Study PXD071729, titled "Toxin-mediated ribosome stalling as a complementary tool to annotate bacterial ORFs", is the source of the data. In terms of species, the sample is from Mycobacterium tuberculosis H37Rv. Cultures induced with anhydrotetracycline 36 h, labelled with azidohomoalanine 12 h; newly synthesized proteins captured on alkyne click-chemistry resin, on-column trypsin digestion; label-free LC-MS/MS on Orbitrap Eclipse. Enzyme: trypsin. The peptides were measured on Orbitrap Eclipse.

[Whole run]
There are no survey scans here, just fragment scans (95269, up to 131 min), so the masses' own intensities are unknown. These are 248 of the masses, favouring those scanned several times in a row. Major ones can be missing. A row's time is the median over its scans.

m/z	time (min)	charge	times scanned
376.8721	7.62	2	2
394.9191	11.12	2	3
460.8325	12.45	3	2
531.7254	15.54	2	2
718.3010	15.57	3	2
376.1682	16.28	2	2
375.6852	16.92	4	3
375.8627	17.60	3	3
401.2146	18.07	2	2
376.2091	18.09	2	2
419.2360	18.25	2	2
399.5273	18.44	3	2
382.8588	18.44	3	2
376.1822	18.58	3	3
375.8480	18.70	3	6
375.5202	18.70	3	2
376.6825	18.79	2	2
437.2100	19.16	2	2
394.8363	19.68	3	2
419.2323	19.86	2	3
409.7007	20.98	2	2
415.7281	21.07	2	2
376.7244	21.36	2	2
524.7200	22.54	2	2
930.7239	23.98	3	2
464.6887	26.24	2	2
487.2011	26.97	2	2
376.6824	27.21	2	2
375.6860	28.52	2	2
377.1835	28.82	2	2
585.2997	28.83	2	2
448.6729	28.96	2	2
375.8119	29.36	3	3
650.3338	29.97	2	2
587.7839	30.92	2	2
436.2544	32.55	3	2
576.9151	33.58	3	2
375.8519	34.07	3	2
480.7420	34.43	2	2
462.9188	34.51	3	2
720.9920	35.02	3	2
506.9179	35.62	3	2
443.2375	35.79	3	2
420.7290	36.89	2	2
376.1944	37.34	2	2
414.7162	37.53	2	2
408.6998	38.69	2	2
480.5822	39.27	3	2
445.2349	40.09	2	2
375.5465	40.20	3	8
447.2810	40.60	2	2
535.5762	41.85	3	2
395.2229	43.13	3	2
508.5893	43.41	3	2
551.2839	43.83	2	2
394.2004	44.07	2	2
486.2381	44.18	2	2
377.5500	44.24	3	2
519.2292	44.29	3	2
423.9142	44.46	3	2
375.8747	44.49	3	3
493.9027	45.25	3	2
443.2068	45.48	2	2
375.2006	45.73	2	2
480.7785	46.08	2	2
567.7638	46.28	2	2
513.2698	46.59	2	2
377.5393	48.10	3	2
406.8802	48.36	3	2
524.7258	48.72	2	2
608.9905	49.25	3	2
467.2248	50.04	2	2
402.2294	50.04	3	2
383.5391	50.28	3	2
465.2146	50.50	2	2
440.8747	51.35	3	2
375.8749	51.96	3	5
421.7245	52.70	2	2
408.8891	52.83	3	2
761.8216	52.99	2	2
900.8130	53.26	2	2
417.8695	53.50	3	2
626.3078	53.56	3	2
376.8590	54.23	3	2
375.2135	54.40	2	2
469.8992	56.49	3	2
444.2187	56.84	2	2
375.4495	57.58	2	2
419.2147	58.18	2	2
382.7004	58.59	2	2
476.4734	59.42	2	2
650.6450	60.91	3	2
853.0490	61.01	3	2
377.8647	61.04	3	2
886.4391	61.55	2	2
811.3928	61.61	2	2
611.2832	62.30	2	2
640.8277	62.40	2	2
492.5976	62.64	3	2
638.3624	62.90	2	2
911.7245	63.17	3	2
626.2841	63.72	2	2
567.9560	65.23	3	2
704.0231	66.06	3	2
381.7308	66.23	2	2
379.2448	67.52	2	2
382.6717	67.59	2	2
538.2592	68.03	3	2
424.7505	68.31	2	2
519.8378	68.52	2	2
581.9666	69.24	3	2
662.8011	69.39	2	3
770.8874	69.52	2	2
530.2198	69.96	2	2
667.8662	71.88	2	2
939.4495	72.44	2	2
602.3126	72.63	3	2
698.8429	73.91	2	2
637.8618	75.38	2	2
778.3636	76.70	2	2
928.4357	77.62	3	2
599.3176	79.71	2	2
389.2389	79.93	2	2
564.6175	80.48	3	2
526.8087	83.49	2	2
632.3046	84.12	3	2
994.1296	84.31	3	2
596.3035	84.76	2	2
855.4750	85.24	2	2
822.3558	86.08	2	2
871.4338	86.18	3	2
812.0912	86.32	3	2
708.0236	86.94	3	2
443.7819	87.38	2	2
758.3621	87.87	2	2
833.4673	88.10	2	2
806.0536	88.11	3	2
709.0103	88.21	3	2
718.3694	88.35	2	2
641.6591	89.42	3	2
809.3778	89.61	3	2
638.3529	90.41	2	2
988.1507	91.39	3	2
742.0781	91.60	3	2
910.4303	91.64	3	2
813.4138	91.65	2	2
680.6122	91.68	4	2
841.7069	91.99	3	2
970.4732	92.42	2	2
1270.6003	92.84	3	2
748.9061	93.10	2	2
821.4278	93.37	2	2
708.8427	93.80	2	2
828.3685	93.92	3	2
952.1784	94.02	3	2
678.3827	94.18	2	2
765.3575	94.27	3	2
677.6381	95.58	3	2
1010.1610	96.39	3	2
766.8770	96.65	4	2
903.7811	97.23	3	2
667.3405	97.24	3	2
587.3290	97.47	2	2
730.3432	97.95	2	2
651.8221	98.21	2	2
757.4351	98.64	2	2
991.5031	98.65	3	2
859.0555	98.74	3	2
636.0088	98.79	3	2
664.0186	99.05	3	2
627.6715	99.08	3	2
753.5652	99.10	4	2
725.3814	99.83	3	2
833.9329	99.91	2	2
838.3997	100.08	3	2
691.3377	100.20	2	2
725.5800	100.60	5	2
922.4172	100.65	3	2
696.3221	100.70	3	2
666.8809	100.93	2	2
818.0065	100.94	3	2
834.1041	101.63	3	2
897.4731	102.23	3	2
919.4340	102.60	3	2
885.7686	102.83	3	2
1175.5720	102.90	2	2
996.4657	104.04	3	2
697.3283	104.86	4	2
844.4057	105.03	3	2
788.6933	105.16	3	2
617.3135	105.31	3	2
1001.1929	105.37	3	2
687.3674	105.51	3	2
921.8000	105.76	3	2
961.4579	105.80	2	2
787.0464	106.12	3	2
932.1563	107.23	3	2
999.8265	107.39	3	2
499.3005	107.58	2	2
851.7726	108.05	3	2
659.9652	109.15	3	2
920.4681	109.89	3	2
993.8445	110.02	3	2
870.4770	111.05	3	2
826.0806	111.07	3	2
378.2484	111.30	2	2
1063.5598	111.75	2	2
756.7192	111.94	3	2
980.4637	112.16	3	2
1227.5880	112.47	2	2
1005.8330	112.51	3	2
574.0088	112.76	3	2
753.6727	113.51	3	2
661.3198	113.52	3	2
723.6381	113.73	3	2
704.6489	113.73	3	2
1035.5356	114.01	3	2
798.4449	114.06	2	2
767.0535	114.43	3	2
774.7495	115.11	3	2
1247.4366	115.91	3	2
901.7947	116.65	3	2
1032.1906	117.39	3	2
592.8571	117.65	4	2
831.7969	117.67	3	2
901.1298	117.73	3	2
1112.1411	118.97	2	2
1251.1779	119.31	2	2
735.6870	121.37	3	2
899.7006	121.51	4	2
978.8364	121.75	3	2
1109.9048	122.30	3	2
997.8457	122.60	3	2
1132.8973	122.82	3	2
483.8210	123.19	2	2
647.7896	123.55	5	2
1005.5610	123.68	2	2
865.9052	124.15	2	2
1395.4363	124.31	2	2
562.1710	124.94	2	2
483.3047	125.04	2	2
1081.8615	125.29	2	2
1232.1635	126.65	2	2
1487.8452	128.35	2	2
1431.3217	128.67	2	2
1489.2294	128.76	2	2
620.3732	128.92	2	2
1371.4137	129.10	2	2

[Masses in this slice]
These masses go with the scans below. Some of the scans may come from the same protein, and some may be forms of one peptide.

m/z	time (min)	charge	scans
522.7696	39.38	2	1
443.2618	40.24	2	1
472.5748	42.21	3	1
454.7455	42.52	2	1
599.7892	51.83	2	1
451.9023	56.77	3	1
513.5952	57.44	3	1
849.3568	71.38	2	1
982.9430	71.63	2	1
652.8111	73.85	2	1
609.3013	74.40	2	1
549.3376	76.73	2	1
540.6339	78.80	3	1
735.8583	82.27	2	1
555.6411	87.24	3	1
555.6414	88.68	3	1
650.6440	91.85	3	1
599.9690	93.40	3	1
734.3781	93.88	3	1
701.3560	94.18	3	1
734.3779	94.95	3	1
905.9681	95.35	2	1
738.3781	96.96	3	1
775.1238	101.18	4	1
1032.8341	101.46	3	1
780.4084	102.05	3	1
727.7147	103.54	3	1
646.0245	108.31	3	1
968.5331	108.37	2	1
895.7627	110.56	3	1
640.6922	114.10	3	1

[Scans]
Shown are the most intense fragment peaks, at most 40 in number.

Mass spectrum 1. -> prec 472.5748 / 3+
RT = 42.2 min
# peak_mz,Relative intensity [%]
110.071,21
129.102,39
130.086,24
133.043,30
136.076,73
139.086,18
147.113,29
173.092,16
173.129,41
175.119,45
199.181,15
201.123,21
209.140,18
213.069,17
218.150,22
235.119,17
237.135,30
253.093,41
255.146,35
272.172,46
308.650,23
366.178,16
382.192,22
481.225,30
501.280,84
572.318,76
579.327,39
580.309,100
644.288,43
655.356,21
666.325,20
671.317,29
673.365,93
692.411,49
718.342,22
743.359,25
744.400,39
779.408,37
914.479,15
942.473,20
Candidate peptides:
1. M[Oxidation]PHVYVTATQPR (secure)
Peak labels: 175.119 is y1 | 272.172 is y2 | 501.280 is y4 | 572.318 is y5 | 673.365 is y6 | 481.225 is b4 | 644.288 is b5 | 743.359 is b6 | 255.146 is y2-NH3 | 655.356 is y6-H2O | 173.092 is TA internal | 173.129 is VT-CO internal | 201.123 is VT internal | 209.140 is HV-CO internal | 235.119 is PH internal | 237.135 is HV internal | 110.071 is immonium H | 136.076 is immonium Y

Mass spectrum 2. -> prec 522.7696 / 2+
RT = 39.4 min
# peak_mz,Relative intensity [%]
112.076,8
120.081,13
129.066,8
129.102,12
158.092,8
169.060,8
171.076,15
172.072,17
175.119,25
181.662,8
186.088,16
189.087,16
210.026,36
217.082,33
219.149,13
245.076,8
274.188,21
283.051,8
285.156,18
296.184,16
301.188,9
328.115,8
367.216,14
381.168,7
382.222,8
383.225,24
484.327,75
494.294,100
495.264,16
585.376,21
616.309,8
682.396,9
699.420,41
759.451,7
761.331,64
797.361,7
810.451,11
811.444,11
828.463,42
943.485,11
Candidate peptides:
1. TDENTPLVR (secure)
Peak labels: 175.119 is y1 | 274.188 is y2 | 484.327 is y4 | 585.376 is y5 | 699.420 is y6 | 828.463 is y7 | 943.485 is y8 | 217.082 is b2 | 158.092 is y1-NH3 | 682.396 is y6-NH3 | 810.451 is y7-H2O | 811.444 is y7-NH3 | 328.115 is b3-H2O | 189.087 is a2 | 245.076 is DE internal

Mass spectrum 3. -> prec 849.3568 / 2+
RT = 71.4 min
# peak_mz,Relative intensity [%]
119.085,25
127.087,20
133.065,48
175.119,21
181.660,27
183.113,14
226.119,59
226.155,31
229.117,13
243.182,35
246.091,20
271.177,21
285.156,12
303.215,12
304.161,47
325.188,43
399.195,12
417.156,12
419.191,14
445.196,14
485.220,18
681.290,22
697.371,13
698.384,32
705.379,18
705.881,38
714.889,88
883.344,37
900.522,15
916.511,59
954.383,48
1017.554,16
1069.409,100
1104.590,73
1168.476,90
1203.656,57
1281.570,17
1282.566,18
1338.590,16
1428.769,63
Candidate peptides:
1. MNNGLVDASDFDDER (secure)
Peak labels: 175.119 is y1 | 304.161 is y2 | 419.191 is y3 | 681.290 is y5 | 883.344 is y7 | 954.383 is y8 | 1069.409 is y9 | 1168.476 is y10 | 1281.570 is y11 | 1338.590 is y12 | 246.091 is b2 | 417.156 is b4 | 285.156 is NGL internal | 1282.566 is y11+i

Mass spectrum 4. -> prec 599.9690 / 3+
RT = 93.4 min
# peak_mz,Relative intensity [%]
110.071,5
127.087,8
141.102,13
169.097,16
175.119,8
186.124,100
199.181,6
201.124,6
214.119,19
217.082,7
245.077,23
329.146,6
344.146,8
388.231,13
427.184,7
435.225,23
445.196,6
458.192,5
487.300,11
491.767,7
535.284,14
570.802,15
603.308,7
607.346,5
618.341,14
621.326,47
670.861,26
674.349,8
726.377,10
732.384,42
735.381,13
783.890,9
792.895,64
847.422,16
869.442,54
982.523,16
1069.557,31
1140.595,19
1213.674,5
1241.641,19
Candidate peptides:
1. NVDEVTASLHNMVAAAR (secure)
Peak labels: 175.119 is y1 | 388.231 is y4 | 487.300 is y5 | 618.341 is y6 | 732.384 is y7 | 869.442 is y8 | 435.225 is y8^2 | 982.523 is y9 | 491.767 is y9^2 | 1069.557 is y10 | 535.284 is y10^2 | 1140.595 is y11 | 570.802 is y11^2 | 1241.641 is y12 | 621.326 is y12^2 | 670.861 is y13^2 | 735.381 is y14^2 | 792.895 is y15^2 | 214.119 is b2 | 329.146 is b3 | 458.192 is b4 | 726.377 is y14-H2O^2 | 783.890 is y15-H2O^2 | 186.124 is a2 | 201.124 is VT internal | 217.082 is DE-CO internal | 245.077 is DE internal | 344.146 is VDE internal | 445.196 is DEVT internal | 110.071 is immonium H

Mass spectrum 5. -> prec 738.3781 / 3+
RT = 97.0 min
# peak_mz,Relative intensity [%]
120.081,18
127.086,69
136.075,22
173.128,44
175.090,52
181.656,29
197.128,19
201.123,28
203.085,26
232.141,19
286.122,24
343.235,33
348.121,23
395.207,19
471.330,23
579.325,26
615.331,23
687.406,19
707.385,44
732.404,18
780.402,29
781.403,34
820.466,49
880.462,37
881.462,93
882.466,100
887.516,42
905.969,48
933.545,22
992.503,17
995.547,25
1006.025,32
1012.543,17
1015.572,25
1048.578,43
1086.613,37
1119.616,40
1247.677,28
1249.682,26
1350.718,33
Candidate peptides:
1. AMTVEW[Dioxidation]ITYAQSLTDKPVK (probable)
Peak labels: 343.235 is y3 | 471.330 is y4 | 687.406 is y6 | 887.516 is y8 | 1015.572 is y9 | 1086.613 is y10 | 1249.682 is y11 | 1350.718 is y12 | 732.404 is y13^2 | 905.969 is y15^2 | 1006.025 is y17^2 | 203.085 is b2 | 286.122 is b3-H2O | 175.090 is a2 | 136.075 is immonium Y

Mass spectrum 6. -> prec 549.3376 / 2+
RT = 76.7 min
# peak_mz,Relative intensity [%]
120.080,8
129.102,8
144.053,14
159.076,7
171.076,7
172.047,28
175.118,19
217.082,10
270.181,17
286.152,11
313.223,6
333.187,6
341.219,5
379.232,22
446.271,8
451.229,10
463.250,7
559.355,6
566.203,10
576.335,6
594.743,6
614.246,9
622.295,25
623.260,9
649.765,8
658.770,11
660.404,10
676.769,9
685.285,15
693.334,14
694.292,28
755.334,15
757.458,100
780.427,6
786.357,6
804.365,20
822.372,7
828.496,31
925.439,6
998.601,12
Candidate peptides:
1. VGIAPTLIGTR (secure)
Peak labels: 175.118 is y1 | 333.187 is y3 | 446.271 is y4 | 559.355 is y5 | 660.404 is y6 | 757.458 is y7 | 379.232 is y7^2 | 828.496 is y8 | 998.601 is y10 | 270.181 is b3 | 341.219 is b4 | 129.102 is a2 | 313.223 is a4 | 159.076 is GT internal

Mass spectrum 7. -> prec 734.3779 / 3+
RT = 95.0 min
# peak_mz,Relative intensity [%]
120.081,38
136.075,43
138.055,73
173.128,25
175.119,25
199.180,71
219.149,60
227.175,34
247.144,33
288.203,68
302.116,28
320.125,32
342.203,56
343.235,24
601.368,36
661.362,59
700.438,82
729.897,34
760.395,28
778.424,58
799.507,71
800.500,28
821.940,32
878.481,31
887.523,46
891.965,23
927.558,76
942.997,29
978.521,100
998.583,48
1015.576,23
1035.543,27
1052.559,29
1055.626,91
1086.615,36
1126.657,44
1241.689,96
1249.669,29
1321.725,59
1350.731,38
Compared with scan 5, the neutral mass is about 12.00 Da lighter. The peaks in common include scan 5's y3, y8, y9, y10, y11 and y12.
Candidate peptides:
1. AM[Oxidation]TVEW[Trp->Kynurenin]ITYAQSLTDKPVK (probable)
Peak labels: 343.235 is y3 | 800.500 is y7 | 887.523 is y8 | 1015.576 is y9 | 1086.615 is y10 | 1249.669 is y11 | 1350.731 is y12 | 891.965 is y15^2 | 320.125 is b3 | 302.116 is b3-H2O | 136.075 is immonium Y

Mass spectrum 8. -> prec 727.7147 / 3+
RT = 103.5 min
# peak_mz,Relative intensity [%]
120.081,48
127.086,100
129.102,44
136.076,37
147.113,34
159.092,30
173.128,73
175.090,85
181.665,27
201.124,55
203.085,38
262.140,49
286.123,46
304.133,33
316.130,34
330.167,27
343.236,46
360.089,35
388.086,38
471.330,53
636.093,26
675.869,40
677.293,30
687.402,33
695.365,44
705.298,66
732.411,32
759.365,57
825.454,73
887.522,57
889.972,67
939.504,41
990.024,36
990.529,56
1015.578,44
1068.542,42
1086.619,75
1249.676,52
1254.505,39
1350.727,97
Relative to scan 5, this peptide measures about 31.99 Da lighter. Recurring here: scan 5's y4, y6, y8, y9, y10, y11, y12 and y13^2. Moved by the same mass, divided by the ion's charge: that scan's y15^2 to 889.972, y17^2 to 990.024.
Candidate peptides:
1. AMTVEWITYAQSLTDKPVK (secure)
Peak labels: 147.113 is y1 | 343.236 is y3 | 471.330 is y4 | 687.402 is y6 | 887.522 is y8 | 1015.578 is y9 | 1086.619 is y10 | 1249.676 is y11 | 1350.727 is y12 | 675.869 is y12^2 | 732.411 is y13^2 | 825.454 is y14^2 | 889.972 is y15^2 | 939.504 is y16^2 | 990.024 is y17^2 | 203.085 is b2 | 304.133 is b3 | 129.102 is y1-H2O | 286.123 is b3-H2O | 175.090 is a2 | 173.128 is TV-CO internal | 201.124 is TV internal | 316.130 is EW internal | 330.167 is TVE internal | 136.076 is immonium Y | 159.092 is immonium W | 990.529 is y17^2+i

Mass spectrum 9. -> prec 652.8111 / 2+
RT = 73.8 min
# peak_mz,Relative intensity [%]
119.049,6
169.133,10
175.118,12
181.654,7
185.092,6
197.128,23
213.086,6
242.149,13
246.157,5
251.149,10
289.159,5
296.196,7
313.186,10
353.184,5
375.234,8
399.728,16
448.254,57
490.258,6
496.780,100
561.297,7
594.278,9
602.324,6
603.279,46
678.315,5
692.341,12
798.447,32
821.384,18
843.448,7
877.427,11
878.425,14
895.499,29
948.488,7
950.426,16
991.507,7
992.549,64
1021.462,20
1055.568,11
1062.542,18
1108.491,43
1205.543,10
Candidate peptides:
1. VPSAEEMADSLR (secure)
Peak labels: 175.118 is y1 | 375.234 is y3 | 490.258 is y4 | 561.297 is y5 | 692.341 is y6 | 821.384 is y7 | 950.426 is y8 | 1021.462 is y9 | 1108.491 is y10 | 1205.543 is y11 | 603.279 is y11^2 | 197.128 is b2 | 594.278 is y11-H2O^2 | 169.133 is a2
Looks chimeric with: LTVPPPVIAENR/2 at m/z 653.38, with 289.159 is y2 | 602.324 is y5 | 798.447 is y7 | 895.499 is y8 | 992.549 is y9

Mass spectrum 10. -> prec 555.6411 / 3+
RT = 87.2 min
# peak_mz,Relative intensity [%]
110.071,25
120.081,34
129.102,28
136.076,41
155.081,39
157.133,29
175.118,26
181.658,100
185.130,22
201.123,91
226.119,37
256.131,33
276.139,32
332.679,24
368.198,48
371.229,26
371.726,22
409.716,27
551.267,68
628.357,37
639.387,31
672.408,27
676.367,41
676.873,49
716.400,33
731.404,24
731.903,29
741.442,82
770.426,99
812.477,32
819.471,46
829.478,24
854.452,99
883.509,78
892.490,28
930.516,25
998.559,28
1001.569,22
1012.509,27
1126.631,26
Candidate peptides:
1. RQEHLATLGLDLGNK (probable)
Peak labels: 716.400 is y7 | 829.478 is y8 | 930.516 is y9 | 1001.569 is y10 | 551.267 is b4 | 276.139 is b4^2 | 332.679 is b5^2 | 368.198 is b6^2 | 129.102 is y1-H2O | 409.716 is b7-H2O^2 | 110.071 is immonium H

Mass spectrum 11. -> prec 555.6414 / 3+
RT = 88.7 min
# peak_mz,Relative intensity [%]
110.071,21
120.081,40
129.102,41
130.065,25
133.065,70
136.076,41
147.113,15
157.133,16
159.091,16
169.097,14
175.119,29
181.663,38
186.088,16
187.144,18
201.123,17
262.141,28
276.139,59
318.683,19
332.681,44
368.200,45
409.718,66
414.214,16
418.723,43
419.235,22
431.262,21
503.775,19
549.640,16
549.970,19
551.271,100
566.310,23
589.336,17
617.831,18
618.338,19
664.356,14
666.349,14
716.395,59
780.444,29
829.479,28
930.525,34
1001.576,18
The same precursor as scan 10. The peaks in common include scan 10's b4, b4^2, b5^2, b6^2, y7, y8 and y9.
Candidate peptides:
1. RQEHLATLGLDLGNK (secure)
Peak labels: 147.113 is y1 | 431.262 is y4 | 716.395 is y7 | 829.479 is y8 | 930.525 is y9 | 414.214 is b3 | 551.271 is b4 | 276.139 is b4^2 | 664.356 is b5 | 332.681 is b5^2 | 368.200 is b6^2 | 418.723 is b7^2 | 503.775 is b9^2 | 617.831 is b11^2 | 129.102 is y1-H2O | 409.718 is b7-H2O^2 | 549.640 is prec-H2O^3 | 549.970 is prec-NH3^3 | 110.071 is immonium H | 618.338 is b11^2+i

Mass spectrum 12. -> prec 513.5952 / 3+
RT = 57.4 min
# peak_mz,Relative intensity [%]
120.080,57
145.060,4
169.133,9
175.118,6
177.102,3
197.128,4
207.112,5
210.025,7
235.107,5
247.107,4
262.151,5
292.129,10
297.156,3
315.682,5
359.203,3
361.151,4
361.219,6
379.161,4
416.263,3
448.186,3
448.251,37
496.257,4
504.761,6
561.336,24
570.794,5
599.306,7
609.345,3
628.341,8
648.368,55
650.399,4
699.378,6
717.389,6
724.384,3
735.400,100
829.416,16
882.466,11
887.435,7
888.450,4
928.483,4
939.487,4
Candidate peptides:
1. ANGVGPGVYDIHSPR (probable)
Peak labels: 175.118 is y1 | 359.203 is y3 | 609.345 is y5 | 724.384 is y6 | 887.435 is y7 | 570.794 is y10^2 | 599.306 is y11^2 | 496.257 is b6

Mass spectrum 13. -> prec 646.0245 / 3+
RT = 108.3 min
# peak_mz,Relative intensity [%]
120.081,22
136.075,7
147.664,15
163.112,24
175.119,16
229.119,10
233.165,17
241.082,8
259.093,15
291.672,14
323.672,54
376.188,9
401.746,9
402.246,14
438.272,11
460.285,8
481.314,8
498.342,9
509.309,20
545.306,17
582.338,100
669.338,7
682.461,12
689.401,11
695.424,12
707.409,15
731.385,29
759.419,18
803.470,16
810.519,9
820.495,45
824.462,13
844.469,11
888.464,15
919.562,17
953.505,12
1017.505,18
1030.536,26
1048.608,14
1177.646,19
Candidate peptides:
1. APLNLPTLVEELPM[Oxidation]VQR (secure)
Peak labels: 175.119 is y1 | 402.246 is y3 | 323.672 is y5^2 | 759.419 is y6 | 888.464 is y7 | 1017.505 is y8 | 509.309 is b5 | 707.409 is b7 | 820.495 is b8 | 919.562 is b9 | 1048.608 is b10 | 1177.646 is b11 | 582.338 is y5-CH4SO | 291.672 is y5-CH4SO^2 | 695.424 is y6-CH4SO | 824.462 is y7-CH4SO | 953.505 is y8-CH4SO | 689.401 is b7-H2O | 803.470 is b8-NH3 | 481.314 is a5 | 229.119 is VE internal | 241.082 is EE-H2O internal | 259.093 is EE internal | 438.272 is PLNL internal

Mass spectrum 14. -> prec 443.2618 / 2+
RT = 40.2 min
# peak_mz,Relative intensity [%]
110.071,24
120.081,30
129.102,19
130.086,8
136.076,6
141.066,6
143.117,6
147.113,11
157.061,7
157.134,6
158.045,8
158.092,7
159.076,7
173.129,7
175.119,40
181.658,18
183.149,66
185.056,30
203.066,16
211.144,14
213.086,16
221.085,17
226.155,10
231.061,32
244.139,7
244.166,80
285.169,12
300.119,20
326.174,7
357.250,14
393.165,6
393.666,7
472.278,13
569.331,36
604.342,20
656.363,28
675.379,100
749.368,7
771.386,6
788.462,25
Candidate peptides:
1. PIASTGLAR (secure)
Peak labels: 175.119 is y1 | 604.342 is y6 | 675.379 is y7 | 788.462 is y8 | 211.144 is b2 | 158.092 is y1-NH3 | 183.149 is a2

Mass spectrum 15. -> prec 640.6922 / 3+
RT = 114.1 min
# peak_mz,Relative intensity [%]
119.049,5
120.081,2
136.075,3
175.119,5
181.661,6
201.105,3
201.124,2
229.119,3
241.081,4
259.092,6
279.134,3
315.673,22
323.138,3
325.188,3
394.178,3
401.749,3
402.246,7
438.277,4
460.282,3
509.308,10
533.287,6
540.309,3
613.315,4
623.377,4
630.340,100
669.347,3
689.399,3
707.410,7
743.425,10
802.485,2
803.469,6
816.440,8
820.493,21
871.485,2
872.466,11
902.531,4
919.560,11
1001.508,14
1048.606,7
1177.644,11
Relative to scan 13, this peptide measures about 16.00 Da lighter. Recurring here: scan 13's b5, b7, b8, b9, b10, b11, y1 and y3. Moved by the same mass, divided by the ion's charge: that scan's y5^2 to 315.673, y6 to 743.425, y7 to 872.466, y8 to 1001.508.
Candidate peptides:
1. APLNLPTLVEELPMVQR (secure)
Peak labels: 175.119 is y1 | 402.246 is y3 | 533.287 is y4 | 630.340 is y5 | 315.673 is y5^2 | 743.425 is y6 | 872.466 is y7 | 1001.508 is y8 | 509.308 is b5 | 707.410 is b7 | 820.493 is b8 | 919.560 is b9 | 1048.606 is b10 | 1177.644 is b11 | 613.315 is y5-NH3 | 689.399 is b7-H2O | 802.485 is b8-H2O | 803.469 is b8-NH3 | 902.531 is b9-NH3 | 201.124 is VE-CO internal | 229.119 is VE internal | 241.081 is EE-H2O internal | 259.092 is EE internal | 325.188 is PLN internal | 669.347 is PTLVEE internal

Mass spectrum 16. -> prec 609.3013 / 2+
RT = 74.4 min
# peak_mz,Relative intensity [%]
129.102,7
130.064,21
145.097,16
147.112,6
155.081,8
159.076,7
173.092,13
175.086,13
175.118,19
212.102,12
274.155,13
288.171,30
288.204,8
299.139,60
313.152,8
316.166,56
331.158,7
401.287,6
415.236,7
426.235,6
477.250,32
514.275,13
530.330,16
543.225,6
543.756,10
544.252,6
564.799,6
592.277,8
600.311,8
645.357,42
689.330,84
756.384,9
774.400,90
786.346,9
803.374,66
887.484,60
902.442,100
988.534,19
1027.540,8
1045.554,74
Candidate peptides:
1. LW[Oxidation]VNPDC[Carbamidomethyl]GLK (favoured)
Peak labels: 147.112 is y1 | 477.250 is y4 | 592.277 is y5 | 689.330 is y6 | 803.374 is y7 | 902.442 is y8 | 316.166 is b2 | 415.236 is b3 | 129.102 is y1-H2O | 786.346 is y7-NH3 | 543.756 is y9-H2O^2 | 544.252 is y9-NH3^2 | 288.171 is a2 | 212.102 is NP internal | 543.225 is PDC[Carbamidomethyl]GL internal

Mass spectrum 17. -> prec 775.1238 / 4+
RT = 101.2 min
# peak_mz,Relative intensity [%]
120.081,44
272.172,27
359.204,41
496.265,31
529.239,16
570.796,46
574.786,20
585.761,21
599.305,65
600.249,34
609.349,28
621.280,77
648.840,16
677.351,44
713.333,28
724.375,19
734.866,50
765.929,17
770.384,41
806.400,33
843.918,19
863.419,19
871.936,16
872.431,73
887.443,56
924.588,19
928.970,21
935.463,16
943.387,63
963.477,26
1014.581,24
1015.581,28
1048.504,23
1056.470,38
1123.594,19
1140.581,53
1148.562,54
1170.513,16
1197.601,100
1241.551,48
Relative to scan 12, the neutral mass is about 1558.70 Da heavier. The peaks in common include scan 12's y3, y5, y6, y7, y10^2 and y11^2.
Candidate peptides:
1. SHM[Oxidation]EVLDDLNAIGFAN[Deamidated]GVGPGVYDIHSPR (secure)
Peak labels: 272.172 is y2 | 359.204 is y3 | 496.265 is y4 | 609.349 is y5 | 724.375 is y6 | 887.443 is y7 | 1140.581 is y10 | 570.796 is y10^2 | 1197.601 is y11 | 599.305 is y11^2 | 648.840 is y12^2 | 677.351 is y13^2 | 734.866 is y14^2 | 770.384 is y15^2 | 843.918 is y16^2 | 872.431 is y17^2 | 928.970 is y18^2 | 600.249 is b5 | 713.333 is b6 | 943.387 is b8 | 1056.470 is b9 | 1170.513 is b10 | 585.761 is b10^2 | 1241.551 is b11 | 621.280 is b11^2 | 863.419 is y17-H2O^2 | 529.239 is YDIH internal | 120.081 is immonium F

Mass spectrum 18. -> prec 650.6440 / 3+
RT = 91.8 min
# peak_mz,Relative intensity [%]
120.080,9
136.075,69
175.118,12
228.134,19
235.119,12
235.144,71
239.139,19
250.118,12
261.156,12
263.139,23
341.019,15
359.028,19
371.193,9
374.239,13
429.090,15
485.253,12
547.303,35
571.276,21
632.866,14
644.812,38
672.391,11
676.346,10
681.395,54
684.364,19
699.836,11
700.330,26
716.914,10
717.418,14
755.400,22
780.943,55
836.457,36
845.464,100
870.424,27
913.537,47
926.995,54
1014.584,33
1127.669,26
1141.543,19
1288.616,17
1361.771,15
Candidate peptides:
1. [Acetyl]-TINYQFGDVDAHGAMIR (secure)
Peak labels: 175.118 is y1 | 547.303 is y5 | 684.364 is y6 | 755.400 is y7 | 870.424 is y8 | 485.253 is y9^2 | 1141.543 is y11 | 571.276 is y11^2 | 1288.616 is y12 | 644.812 is y12^2 | 371.193 is b3 | 699.836 is y13-H2O^2 | 700.330 is y13-NH3^2 | 239.139 is b2-H2O | 120.080 is immonium F | 136.075 is immonium Y
Looks chimeric with: VYEGAAPHLTPVTLELGGK/3 at m/z 651.35, with 261.156 is y3 | 263.139 is b2 | 374.239 is y4 | 717.418 is y7 | 913.537 is y9 | 1014.584 is y10 | 1127.669 is y11

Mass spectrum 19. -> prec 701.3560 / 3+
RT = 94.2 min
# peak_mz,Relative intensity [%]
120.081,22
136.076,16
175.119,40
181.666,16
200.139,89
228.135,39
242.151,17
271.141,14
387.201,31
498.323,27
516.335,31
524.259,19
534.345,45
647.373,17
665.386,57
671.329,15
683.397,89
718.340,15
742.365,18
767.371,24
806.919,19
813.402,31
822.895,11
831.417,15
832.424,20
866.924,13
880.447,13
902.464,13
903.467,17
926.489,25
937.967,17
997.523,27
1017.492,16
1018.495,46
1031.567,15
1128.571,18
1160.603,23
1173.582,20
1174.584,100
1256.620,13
Candidate peptides:
1. [Acetyl]-MRTAVDPLLC[Carbamidomethyl]GIAAEWTR (outside chance)
Peak labels: 175.119 is y1 | 903.467 is y8 | 813.402 is b7 | 926.489 is b8 | 1256.620 is b11 | 742.365 is y13-H2O^2
Looks chimeric with: NIGVDALDELADR/2 at m/z 700.86, with 228.135 is b2 | 718.340 is y6 | 902.464 is y8 | 1017.492 is y9 | 1173.582 is y11

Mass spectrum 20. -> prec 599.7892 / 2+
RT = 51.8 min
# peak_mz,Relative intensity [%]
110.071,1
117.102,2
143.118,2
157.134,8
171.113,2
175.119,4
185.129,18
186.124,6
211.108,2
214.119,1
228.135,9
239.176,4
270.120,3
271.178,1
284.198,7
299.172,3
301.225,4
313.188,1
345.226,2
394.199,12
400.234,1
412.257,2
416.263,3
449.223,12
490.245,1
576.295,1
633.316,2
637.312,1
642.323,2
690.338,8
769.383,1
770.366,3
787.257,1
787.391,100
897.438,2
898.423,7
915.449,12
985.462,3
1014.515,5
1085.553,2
Candidate peptides:
1. NVDEVTASLHN (uncertain)
Peak labels: 270.120 is y2 | 642.323 is y6 | 985.462 is y9 | 214.119 is b2 | 186.124 is a2 | 110.071 is immonium H

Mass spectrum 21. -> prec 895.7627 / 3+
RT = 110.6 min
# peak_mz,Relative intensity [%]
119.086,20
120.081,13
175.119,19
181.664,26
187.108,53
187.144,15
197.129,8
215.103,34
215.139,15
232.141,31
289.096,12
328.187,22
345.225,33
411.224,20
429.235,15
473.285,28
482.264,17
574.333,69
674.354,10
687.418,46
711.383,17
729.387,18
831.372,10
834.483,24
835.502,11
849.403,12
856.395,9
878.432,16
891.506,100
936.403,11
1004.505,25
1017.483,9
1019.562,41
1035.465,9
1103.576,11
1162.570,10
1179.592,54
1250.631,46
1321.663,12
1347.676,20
Candidate peptides:
1. DVLTASDFWGGAGSAAC[Carbamidomethyl]QGFITQLGR (secure)
Peak labels: 175.119 is y1 | 232.141 is y2 | 345.225 is y3 | 473.285 is y4 | 574.333 is y5 | 687.418 is y6 | 834.483 is y7 | 891.506 is y8 | 1019.562 is y9 | 1179.592 is y10 | 1250.631 is y11 | 1321.663 is y12 | 215.103 is b2 | 328.187 is b3 | 429.235 is b4 | 849.403 is b8 | 1162.570 is y10-NH3 | 411.224 is b4-H2O | 482.264 is b5-H2O | 187.108 is a2 | 187.144 is LT-CO internal | 197.129 is LT-H2O internal | 215.139 is LT internal | 289.096 is C[Carbamidomethyl]Q internal | 120.081 is immonium F

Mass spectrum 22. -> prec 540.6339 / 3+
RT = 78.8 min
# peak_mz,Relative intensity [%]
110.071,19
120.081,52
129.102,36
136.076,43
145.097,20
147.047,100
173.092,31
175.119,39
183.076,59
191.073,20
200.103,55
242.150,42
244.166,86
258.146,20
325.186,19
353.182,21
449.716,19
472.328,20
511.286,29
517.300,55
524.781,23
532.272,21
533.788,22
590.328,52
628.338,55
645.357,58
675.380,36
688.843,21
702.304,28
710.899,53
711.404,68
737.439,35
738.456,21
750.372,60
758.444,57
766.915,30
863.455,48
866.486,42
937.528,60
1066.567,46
Candidate peptides:
1. AQAGLLEAEHQAIIR (secure)
Peak labels: 175.119 is y1 | 472.328 is y4 | 737.439 is y6 | 866.486 is y7 | 937.528 is y8 | 1066.567 is y9 | 533.788 is y9^2 | 590.328 is y10^2 | 675.380 is y12^2 | 710.899 is y13^2 | 200.103 is b2 | 524.781 is y9-H2O^2 | 183.076 is b2-NH3 | 242.150 is AGL internal | 110.071 is immonium H | 711.404 is y13^2+i

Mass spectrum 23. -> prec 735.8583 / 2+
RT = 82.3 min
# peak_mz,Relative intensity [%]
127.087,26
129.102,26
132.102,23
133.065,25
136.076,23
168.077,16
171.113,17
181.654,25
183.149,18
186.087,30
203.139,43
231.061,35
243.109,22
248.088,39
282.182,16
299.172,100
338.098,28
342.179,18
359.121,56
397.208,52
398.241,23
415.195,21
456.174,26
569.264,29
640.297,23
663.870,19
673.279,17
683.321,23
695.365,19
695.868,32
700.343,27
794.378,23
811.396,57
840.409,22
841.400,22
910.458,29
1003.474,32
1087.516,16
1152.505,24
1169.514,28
Candidate peptides:
1. DDQPLADTANQVAL (secure)
Peak labels: 132.102 is y1 | 203.139 is y2 | 231.061 is b2 | 359.121 is b3 | 456.174 is b4 | 569.264 is b5 | 640.297 is b6 | 1169.514 is b11 | 282.182 is PLA internal | 299.172 is QVA internal | 342.179 is NQV internal | 397.208 is PLAD internal | 415.195 is TANQ internal

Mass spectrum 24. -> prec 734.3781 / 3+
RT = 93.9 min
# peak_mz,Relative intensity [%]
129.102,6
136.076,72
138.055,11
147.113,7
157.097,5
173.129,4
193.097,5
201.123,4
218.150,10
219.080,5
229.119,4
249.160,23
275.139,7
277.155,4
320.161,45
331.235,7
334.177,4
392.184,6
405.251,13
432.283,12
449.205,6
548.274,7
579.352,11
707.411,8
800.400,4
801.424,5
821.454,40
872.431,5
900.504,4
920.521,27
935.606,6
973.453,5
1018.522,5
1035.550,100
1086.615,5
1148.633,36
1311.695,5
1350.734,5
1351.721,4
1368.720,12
Candidate peptides: none found

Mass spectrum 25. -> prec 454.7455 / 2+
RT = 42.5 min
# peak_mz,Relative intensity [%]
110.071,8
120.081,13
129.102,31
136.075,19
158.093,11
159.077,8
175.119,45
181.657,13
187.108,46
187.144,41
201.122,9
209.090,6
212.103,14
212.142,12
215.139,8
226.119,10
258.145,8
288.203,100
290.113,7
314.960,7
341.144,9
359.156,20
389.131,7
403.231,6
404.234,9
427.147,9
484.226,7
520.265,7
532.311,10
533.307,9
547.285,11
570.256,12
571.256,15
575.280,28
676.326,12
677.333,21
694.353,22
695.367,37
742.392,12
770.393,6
Candidate peptides: none found
Some peaks fit a peptide that may have been co-isolated: DKDPNLTGDDIR/3 at m/z 453.56, with 175.119 is y1 | 288.203 is y2 | 359.156 is b3 | 403.231 is y3 | 570.256 is b5 | 575.280 is y5 | 676.326 is y6

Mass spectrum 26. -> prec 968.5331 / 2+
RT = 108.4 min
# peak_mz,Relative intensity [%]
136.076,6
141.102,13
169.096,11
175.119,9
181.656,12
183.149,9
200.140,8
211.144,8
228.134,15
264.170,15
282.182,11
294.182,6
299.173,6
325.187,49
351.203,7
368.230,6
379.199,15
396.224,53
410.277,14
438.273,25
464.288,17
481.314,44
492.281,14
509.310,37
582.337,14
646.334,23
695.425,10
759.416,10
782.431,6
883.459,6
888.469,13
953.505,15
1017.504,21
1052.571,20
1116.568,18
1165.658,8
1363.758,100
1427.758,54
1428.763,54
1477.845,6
The same neutral mass as scan 13, at another charge and at about the same time. Recurring here: that scan's b5, y1, y6, y7 and y8.
Candidate peptides:
1. APLNLPTLVEELPM[Oxidation]VQR (secure)
Peak labels: 175.119 is y1 | 646.334 is y5 | 759.416 is y6 | 888.469 is y7 | 1017.504 is y8 | 1116.568 is y9 | 1427.758 is y12 | 169.096 is b2 | 282.182 is b3 | 396.224 is b4 | 509.310 is b5 | 582.337 is y5-CH4SO | 695.425 is y6-CH4SO | 953.505 is y8-CH4SO | 1052.571 is y9-CH4SO | 1165.658 is y10-CH4SO | 1363.758 is y12-CH4SO | 264.170 is b3-H2O | 379.199 is b4-NH3 | 492.281 is b5-NH3 | 141.102 is a2 | 368.230 is a4 | 481.314 is a5 | 183.149 is PL-CO internal | 200.140 is LN-CO internal | 211.144 is PL internal | 228.134 is LN internal | 325.187 is PLN internal | 438.273 is PLNL internal | 1428.763 is y12+i

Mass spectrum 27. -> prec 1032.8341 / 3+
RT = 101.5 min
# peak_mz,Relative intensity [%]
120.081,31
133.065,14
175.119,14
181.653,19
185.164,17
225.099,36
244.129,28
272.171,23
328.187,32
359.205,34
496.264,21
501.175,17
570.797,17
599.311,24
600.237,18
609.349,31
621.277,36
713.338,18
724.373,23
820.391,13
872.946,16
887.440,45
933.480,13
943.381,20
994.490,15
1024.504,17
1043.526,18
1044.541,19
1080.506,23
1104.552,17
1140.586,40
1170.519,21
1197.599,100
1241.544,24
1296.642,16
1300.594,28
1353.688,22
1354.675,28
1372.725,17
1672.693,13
Against scan 17, this peptide measures about 0.99 Da lighter. The peaks in common include scan 17's y4, y5, y6, y7, y10, y10^2, y11 and y11^2.
Candidate peptides:
1. SHM[Oxidation]EVLDDLNAIGFANGVGPGVYDIHSPR (secure)
Peak labels: 175.119 is y1 | 272.171 is y2 | 359.205 is y3 | 496.264 is y4 | 609.349 is y5 | 724.373 is y6 | 887.440 is y7 | 1043.526 is y9 | 1140.586 is y10 | 570.797 is y10^2 | 1197.599 is y11 | 599.311 is y11^2 | 1353.688 is y13 | 225.099 is b2 | 501.175 is b4 | 600.237 is b5 | 713.338 is b6 | 943.381 is b8 | 1170.519 is b10 | 1241.544 is b11 | 621.277 is b11^2 | 1354.675 is y26-NH3^2 | 328.187 is VLD internal | 120.081 is immonium F

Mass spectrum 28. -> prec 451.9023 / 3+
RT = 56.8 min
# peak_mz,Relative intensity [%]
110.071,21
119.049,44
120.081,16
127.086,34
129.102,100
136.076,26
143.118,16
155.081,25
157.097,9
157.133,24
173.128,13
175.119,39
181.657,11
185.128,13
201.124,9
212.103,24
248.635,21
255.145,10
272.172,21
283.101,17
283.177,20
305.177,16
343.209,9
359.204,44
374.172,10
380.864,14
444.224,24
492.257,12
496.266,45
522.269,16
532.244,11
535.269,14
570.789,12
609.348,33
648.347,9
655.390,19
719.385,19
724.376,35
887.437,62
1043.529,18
Relative to scan 12, the neutral mass is about 185.08 Da lighter. Recurring here: that scan's y1, y3, y5, y6, y7 and y10^2.
Candidate peptides:
1. GVGPGVYDIHSPR (secure)
Peak labels: 175.119 is y1 | 272.172 is y2 | 359.204 is y3 | 496.266 is y4 | 248.635 is y4^2 | 609.348 is y5 | 305.177 is y5^2 | 724.376 is y6 | 887.437 is y7 | 444.224 is y7^2 | 1043.529 is y9 | 522.269 is y9^2 | 570.789 is y10^2 | 380.864 is y10^3 | 157.097 is b2 | 255.145 is y2-NH3 | 129.102 is a2 | 127.086 is GP-CO internal | 155.081 is GP internal | 212.103 is GPG internal | 532.244 is PGVYD internal | 110.071 is immonium H | 136.076 is immonium Y

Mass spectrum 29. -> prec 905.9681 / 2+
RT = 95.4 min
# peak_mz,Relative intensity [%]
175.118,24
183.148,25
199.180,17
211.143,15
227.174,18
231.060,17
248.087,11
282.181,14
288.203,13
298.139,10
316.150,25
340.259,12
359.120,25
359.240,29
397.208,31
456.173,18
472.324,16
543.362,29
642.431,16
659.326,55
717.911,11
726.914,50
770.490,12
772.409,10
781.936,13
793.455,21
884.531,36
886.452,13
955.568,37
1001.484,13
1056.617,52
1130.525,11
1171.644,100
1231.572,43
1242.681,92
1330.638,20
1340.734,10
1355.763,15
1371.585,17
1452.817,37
Relative to scan 23, this peptide measures about 340.22 Da heavier. The peaks in common include scan 23's b2, b3 and b4. Shifted by that mass: that scan's y1 to 472.324 (y4 here), y2 to 543.362 (y5 here).
Candidate peptides:
1. DDQPLADTANQVALAIR (secure)
Peak labels: 175.118 is y1 | 288.203 is y2 | 359.240 is y3 | 472.324 is y4 | 543.362 is y5 | 642.431 is y6 | 770.490 is y7 | 884.531 is y8 | 955.568 is y9 | 1056.617 is y10 | 1171.644 is y11 | 1242.681 is y12 | 1355.763 is y13 | 1452.817 is y14 | 726.914 is y14^2 | 231.060 is b2 | 359.120 is b3 | 456.173 is b4 | 717.911 is y14-H2O^2 | 781.936 is y15-H2O^2 | 183.148 is PL-CO internal | 211.143 is PL internal | 282.181 is PLA internal | 397.208 is PLAD internal
Looks chimeric with: LSDVAQVAM[Oxidation]VQNLVTEDNLPSYHR/3 at m/z 905.79, with 316.150 is b3 | 659.326 is y5 | 772.409 is y6 | 886.452 is y7 | 1001.484 is y8 | 1130.525 is y9 | 1231.572 is y10 | 1330.638 is y11

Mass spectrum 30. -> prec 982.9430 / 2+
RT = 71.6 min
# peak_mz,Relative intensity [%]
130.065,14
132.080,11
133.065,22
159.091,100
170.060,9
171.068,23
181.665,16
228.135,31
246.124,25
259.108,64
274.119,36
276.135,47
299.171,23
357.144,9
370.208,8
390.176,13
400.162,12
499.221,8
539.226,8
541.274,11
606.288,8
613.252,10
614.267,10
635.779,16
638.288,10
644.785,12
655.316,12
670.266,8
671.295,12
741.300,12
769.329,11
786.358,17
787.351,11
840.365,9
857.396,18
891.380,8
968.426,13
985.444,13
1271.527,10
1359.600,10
Candidate peptides:
1. VQAAGNNMAQTDSAVGSSWA (secure)
Peak labels: 276.135 is y2 | 606.288 is y6 | 228.135 is b2 | 299.171 is b3 | 370.208 is b4 | 541.274 is b6 | 655.316 is b7 | 786.358 is b8 | 857.396 is b9 | 985.444 is b10 | 1359.600 is b14 | 638.288 is b7-NH3 | 769.329 is b8-NH3 | 840.365 is b9-NH3 | 968.426 is b10-NH3 | 1271.527 is b13-NH3 | 246.124 is SW-CO internal | 274.119 is SW internal | 159.091 is immonium W

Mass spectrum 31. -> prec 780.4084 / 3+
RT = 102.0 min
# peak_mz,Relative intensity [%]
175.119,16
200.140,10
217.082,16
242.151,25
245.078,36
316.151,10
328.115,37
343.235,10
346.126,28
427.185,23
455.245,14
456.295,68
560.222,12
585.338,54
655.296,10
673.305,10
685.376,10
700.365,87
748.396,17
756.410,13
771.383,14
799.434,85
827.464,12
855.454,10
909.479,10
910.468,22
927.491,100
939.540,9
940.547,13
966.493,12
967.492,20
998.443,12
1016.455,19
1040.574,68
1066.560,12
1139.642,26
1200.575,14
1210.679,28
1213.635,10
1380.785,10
Candidate peptides:
1. DETVDLQSAGIAVIQVDEPALR (secure)
Peak labels: 175.119 is y1 | 456.295 is y4 | 585.338 is y5 | 700.365 is y6 | 799.434 is y7 | 927.491 is y8 | 1040.574 is y9 | 1139.642 is y10 | 1210.679 is y11 | 1380.785 is y13 | 245.078 is b2 | 346.126 is b3 | 560.222 is b5 | 673.305 is b6 | 1016.455 is b10 | 1200.575 is b12 | 909.479 is y8-H2O | 910.468 is y8-NH3 | 455.245 is y8-H2O^2 | 328.115 is b3-H2O | 427.185 is b4-H2O | 655.296 is b6-H2O | 998.443 is b10-H2O | 217.082 is a2 | 242.151 is LQ internal | 316.151 is TVD internal

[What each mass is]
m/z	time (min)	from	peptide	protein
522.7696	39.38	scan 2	TDENTPLVR	Uncharacterized protein (I6Y469)
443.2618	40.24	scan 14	PIASTGLAR	Methyltransferase type 12 domain-containing protein (I6X5U4)
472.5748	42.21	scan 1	M[Oxidation]PHVYVTATQPR	Methyltransferase type 12 domain-containing protein (I6X5U4)
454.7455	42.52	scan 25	not assigned	-
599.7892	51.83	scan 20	NVDEVTASLHN (only a guess)	metE, if the peptide is right
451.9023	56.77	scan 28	GVGPGVYDIHSPR	metE
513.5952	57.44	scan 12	ANGVGPGVYDIHSPR	metE
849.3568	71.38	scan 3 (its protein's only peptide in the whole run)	MNNGLVDASDFDDER	Phosphotransferase (A0ABD4QAR3) (rests on one peptide)
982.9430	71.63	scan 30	VQAAGNNMAQTDSAVGSSWA	esxL (or a close relative)
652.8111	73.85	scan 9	VPSAEEMADSLR	metE
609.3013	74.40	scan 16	LW[Oxidation]VNPDC[Carbamidomethyl]GLK (uncertain)	metE, if the peptide is right
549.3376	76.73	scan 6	VGIAPTLIGTR	Uncharacterized protein (I6Y469)
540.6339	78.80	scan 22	AQAGLLEAEHQAIIR	esxL
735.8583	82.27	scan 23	DDQPLADTANQVAL	metE
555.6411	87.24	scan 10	RQEHLATLGLDLGNK	Methyltransferase type 12 domain-containing protein (I6X5U4)
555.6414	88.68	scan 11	RQEHLATLGLDLGNK	Methyltransferase type 12 domain-containing protein (I6X5U4)
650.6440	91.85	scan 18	[Acetyl]-TINYQFGDVDAHGAMIR	esxL (or a close relative)
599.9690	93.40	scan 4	NVDEVTASLHNMVAAAR	metE
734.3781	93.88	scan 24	not assigned	-
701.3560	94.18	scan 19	[Acetyl]-MRTAVDPLLC[Carbamidomethyl]GIAAEWTR (only a guess)	a variant or close relative of Uncharacterized protein (I6Y469), if the peptide is right
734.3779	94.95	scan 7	AM[Oxidation]TVEW[Trp->Kynurenin]ITYAQSLTDKPVK	metE
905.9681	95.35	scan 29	DDQPLADTANQVALAIR	metE
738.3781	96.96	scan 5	AMTVEW[Dioxidation]ITYAQSLTDKPVK	metE
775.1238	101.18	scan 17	SHM[Oxidation]EVLDDLNAIGFAN[Deamidated]GVGPGVYDIHSPR	metE
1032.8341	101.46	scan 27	SHM[Oxidation]EVLDDLNAIGFANGVGPGVYDIHSPR	metE
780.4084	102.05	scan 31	DETVDLQSAGIAVIQVDEPALR	metE
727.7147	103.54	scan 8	AMTVEWITYAQSLTDKPVK	metE
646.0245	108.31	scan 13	APLNLPTLVEELPM[Oxidation]VQR	Methyltransferase type 12 domain-containing protein (I6X5U4)
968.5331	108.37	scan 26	APLNLPTLVEELPM[Oxidation]VQR	Methyltransferase type 12 domain-containing protein (I6X5U4)
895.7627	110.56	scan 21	DVLTASDFWGGAGSAAC[Carbamidomethyl]QGFITQLGR	esxL (or a close relative)
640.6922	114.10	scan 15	APLNLPTLVEELPMVQR	Methyltransferase type 12 domain-containing protein (I6X5U4)

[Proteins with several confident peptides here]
- Scans 1, 10, 11, 13, 14, 15 and 26: 4 peptides of Methyltransferase type 12 domain-containing protein (Rv2954c, I6X5U4). These scans cover residues 27-41, 183-194, 207-215 and 223-239 of its 241 residues.
- Scans 2 and 6: 2 peptides of Uncharacterized protein (Rv3647c, I6Y469). These scans cover residues 67-75 and 145-155 of its 192 residues. Scan 19 may belong here too.
- Scans 4, 5, 7, 8, 9, 12, 17, 23, 27, 28, 29 and 31: 9 peptides of 5-methyltetrahydropteroyltriglutamate--homocysteine methyltransferase (metE, P9WK07). These scans cover residues 537-555, 572-610, 675-715 and 738-754 of its 759 residues. Scans 16 and 20 may belong here too.
- Scans 18, 21, 22 and 30: 4 peptides of ESAT-6-like protein EsxL (esxL, P9WNJ5). These scans cover residues 2-59 and 75-94 of its 94 residues. 3 of the peptides could also come from a close relative.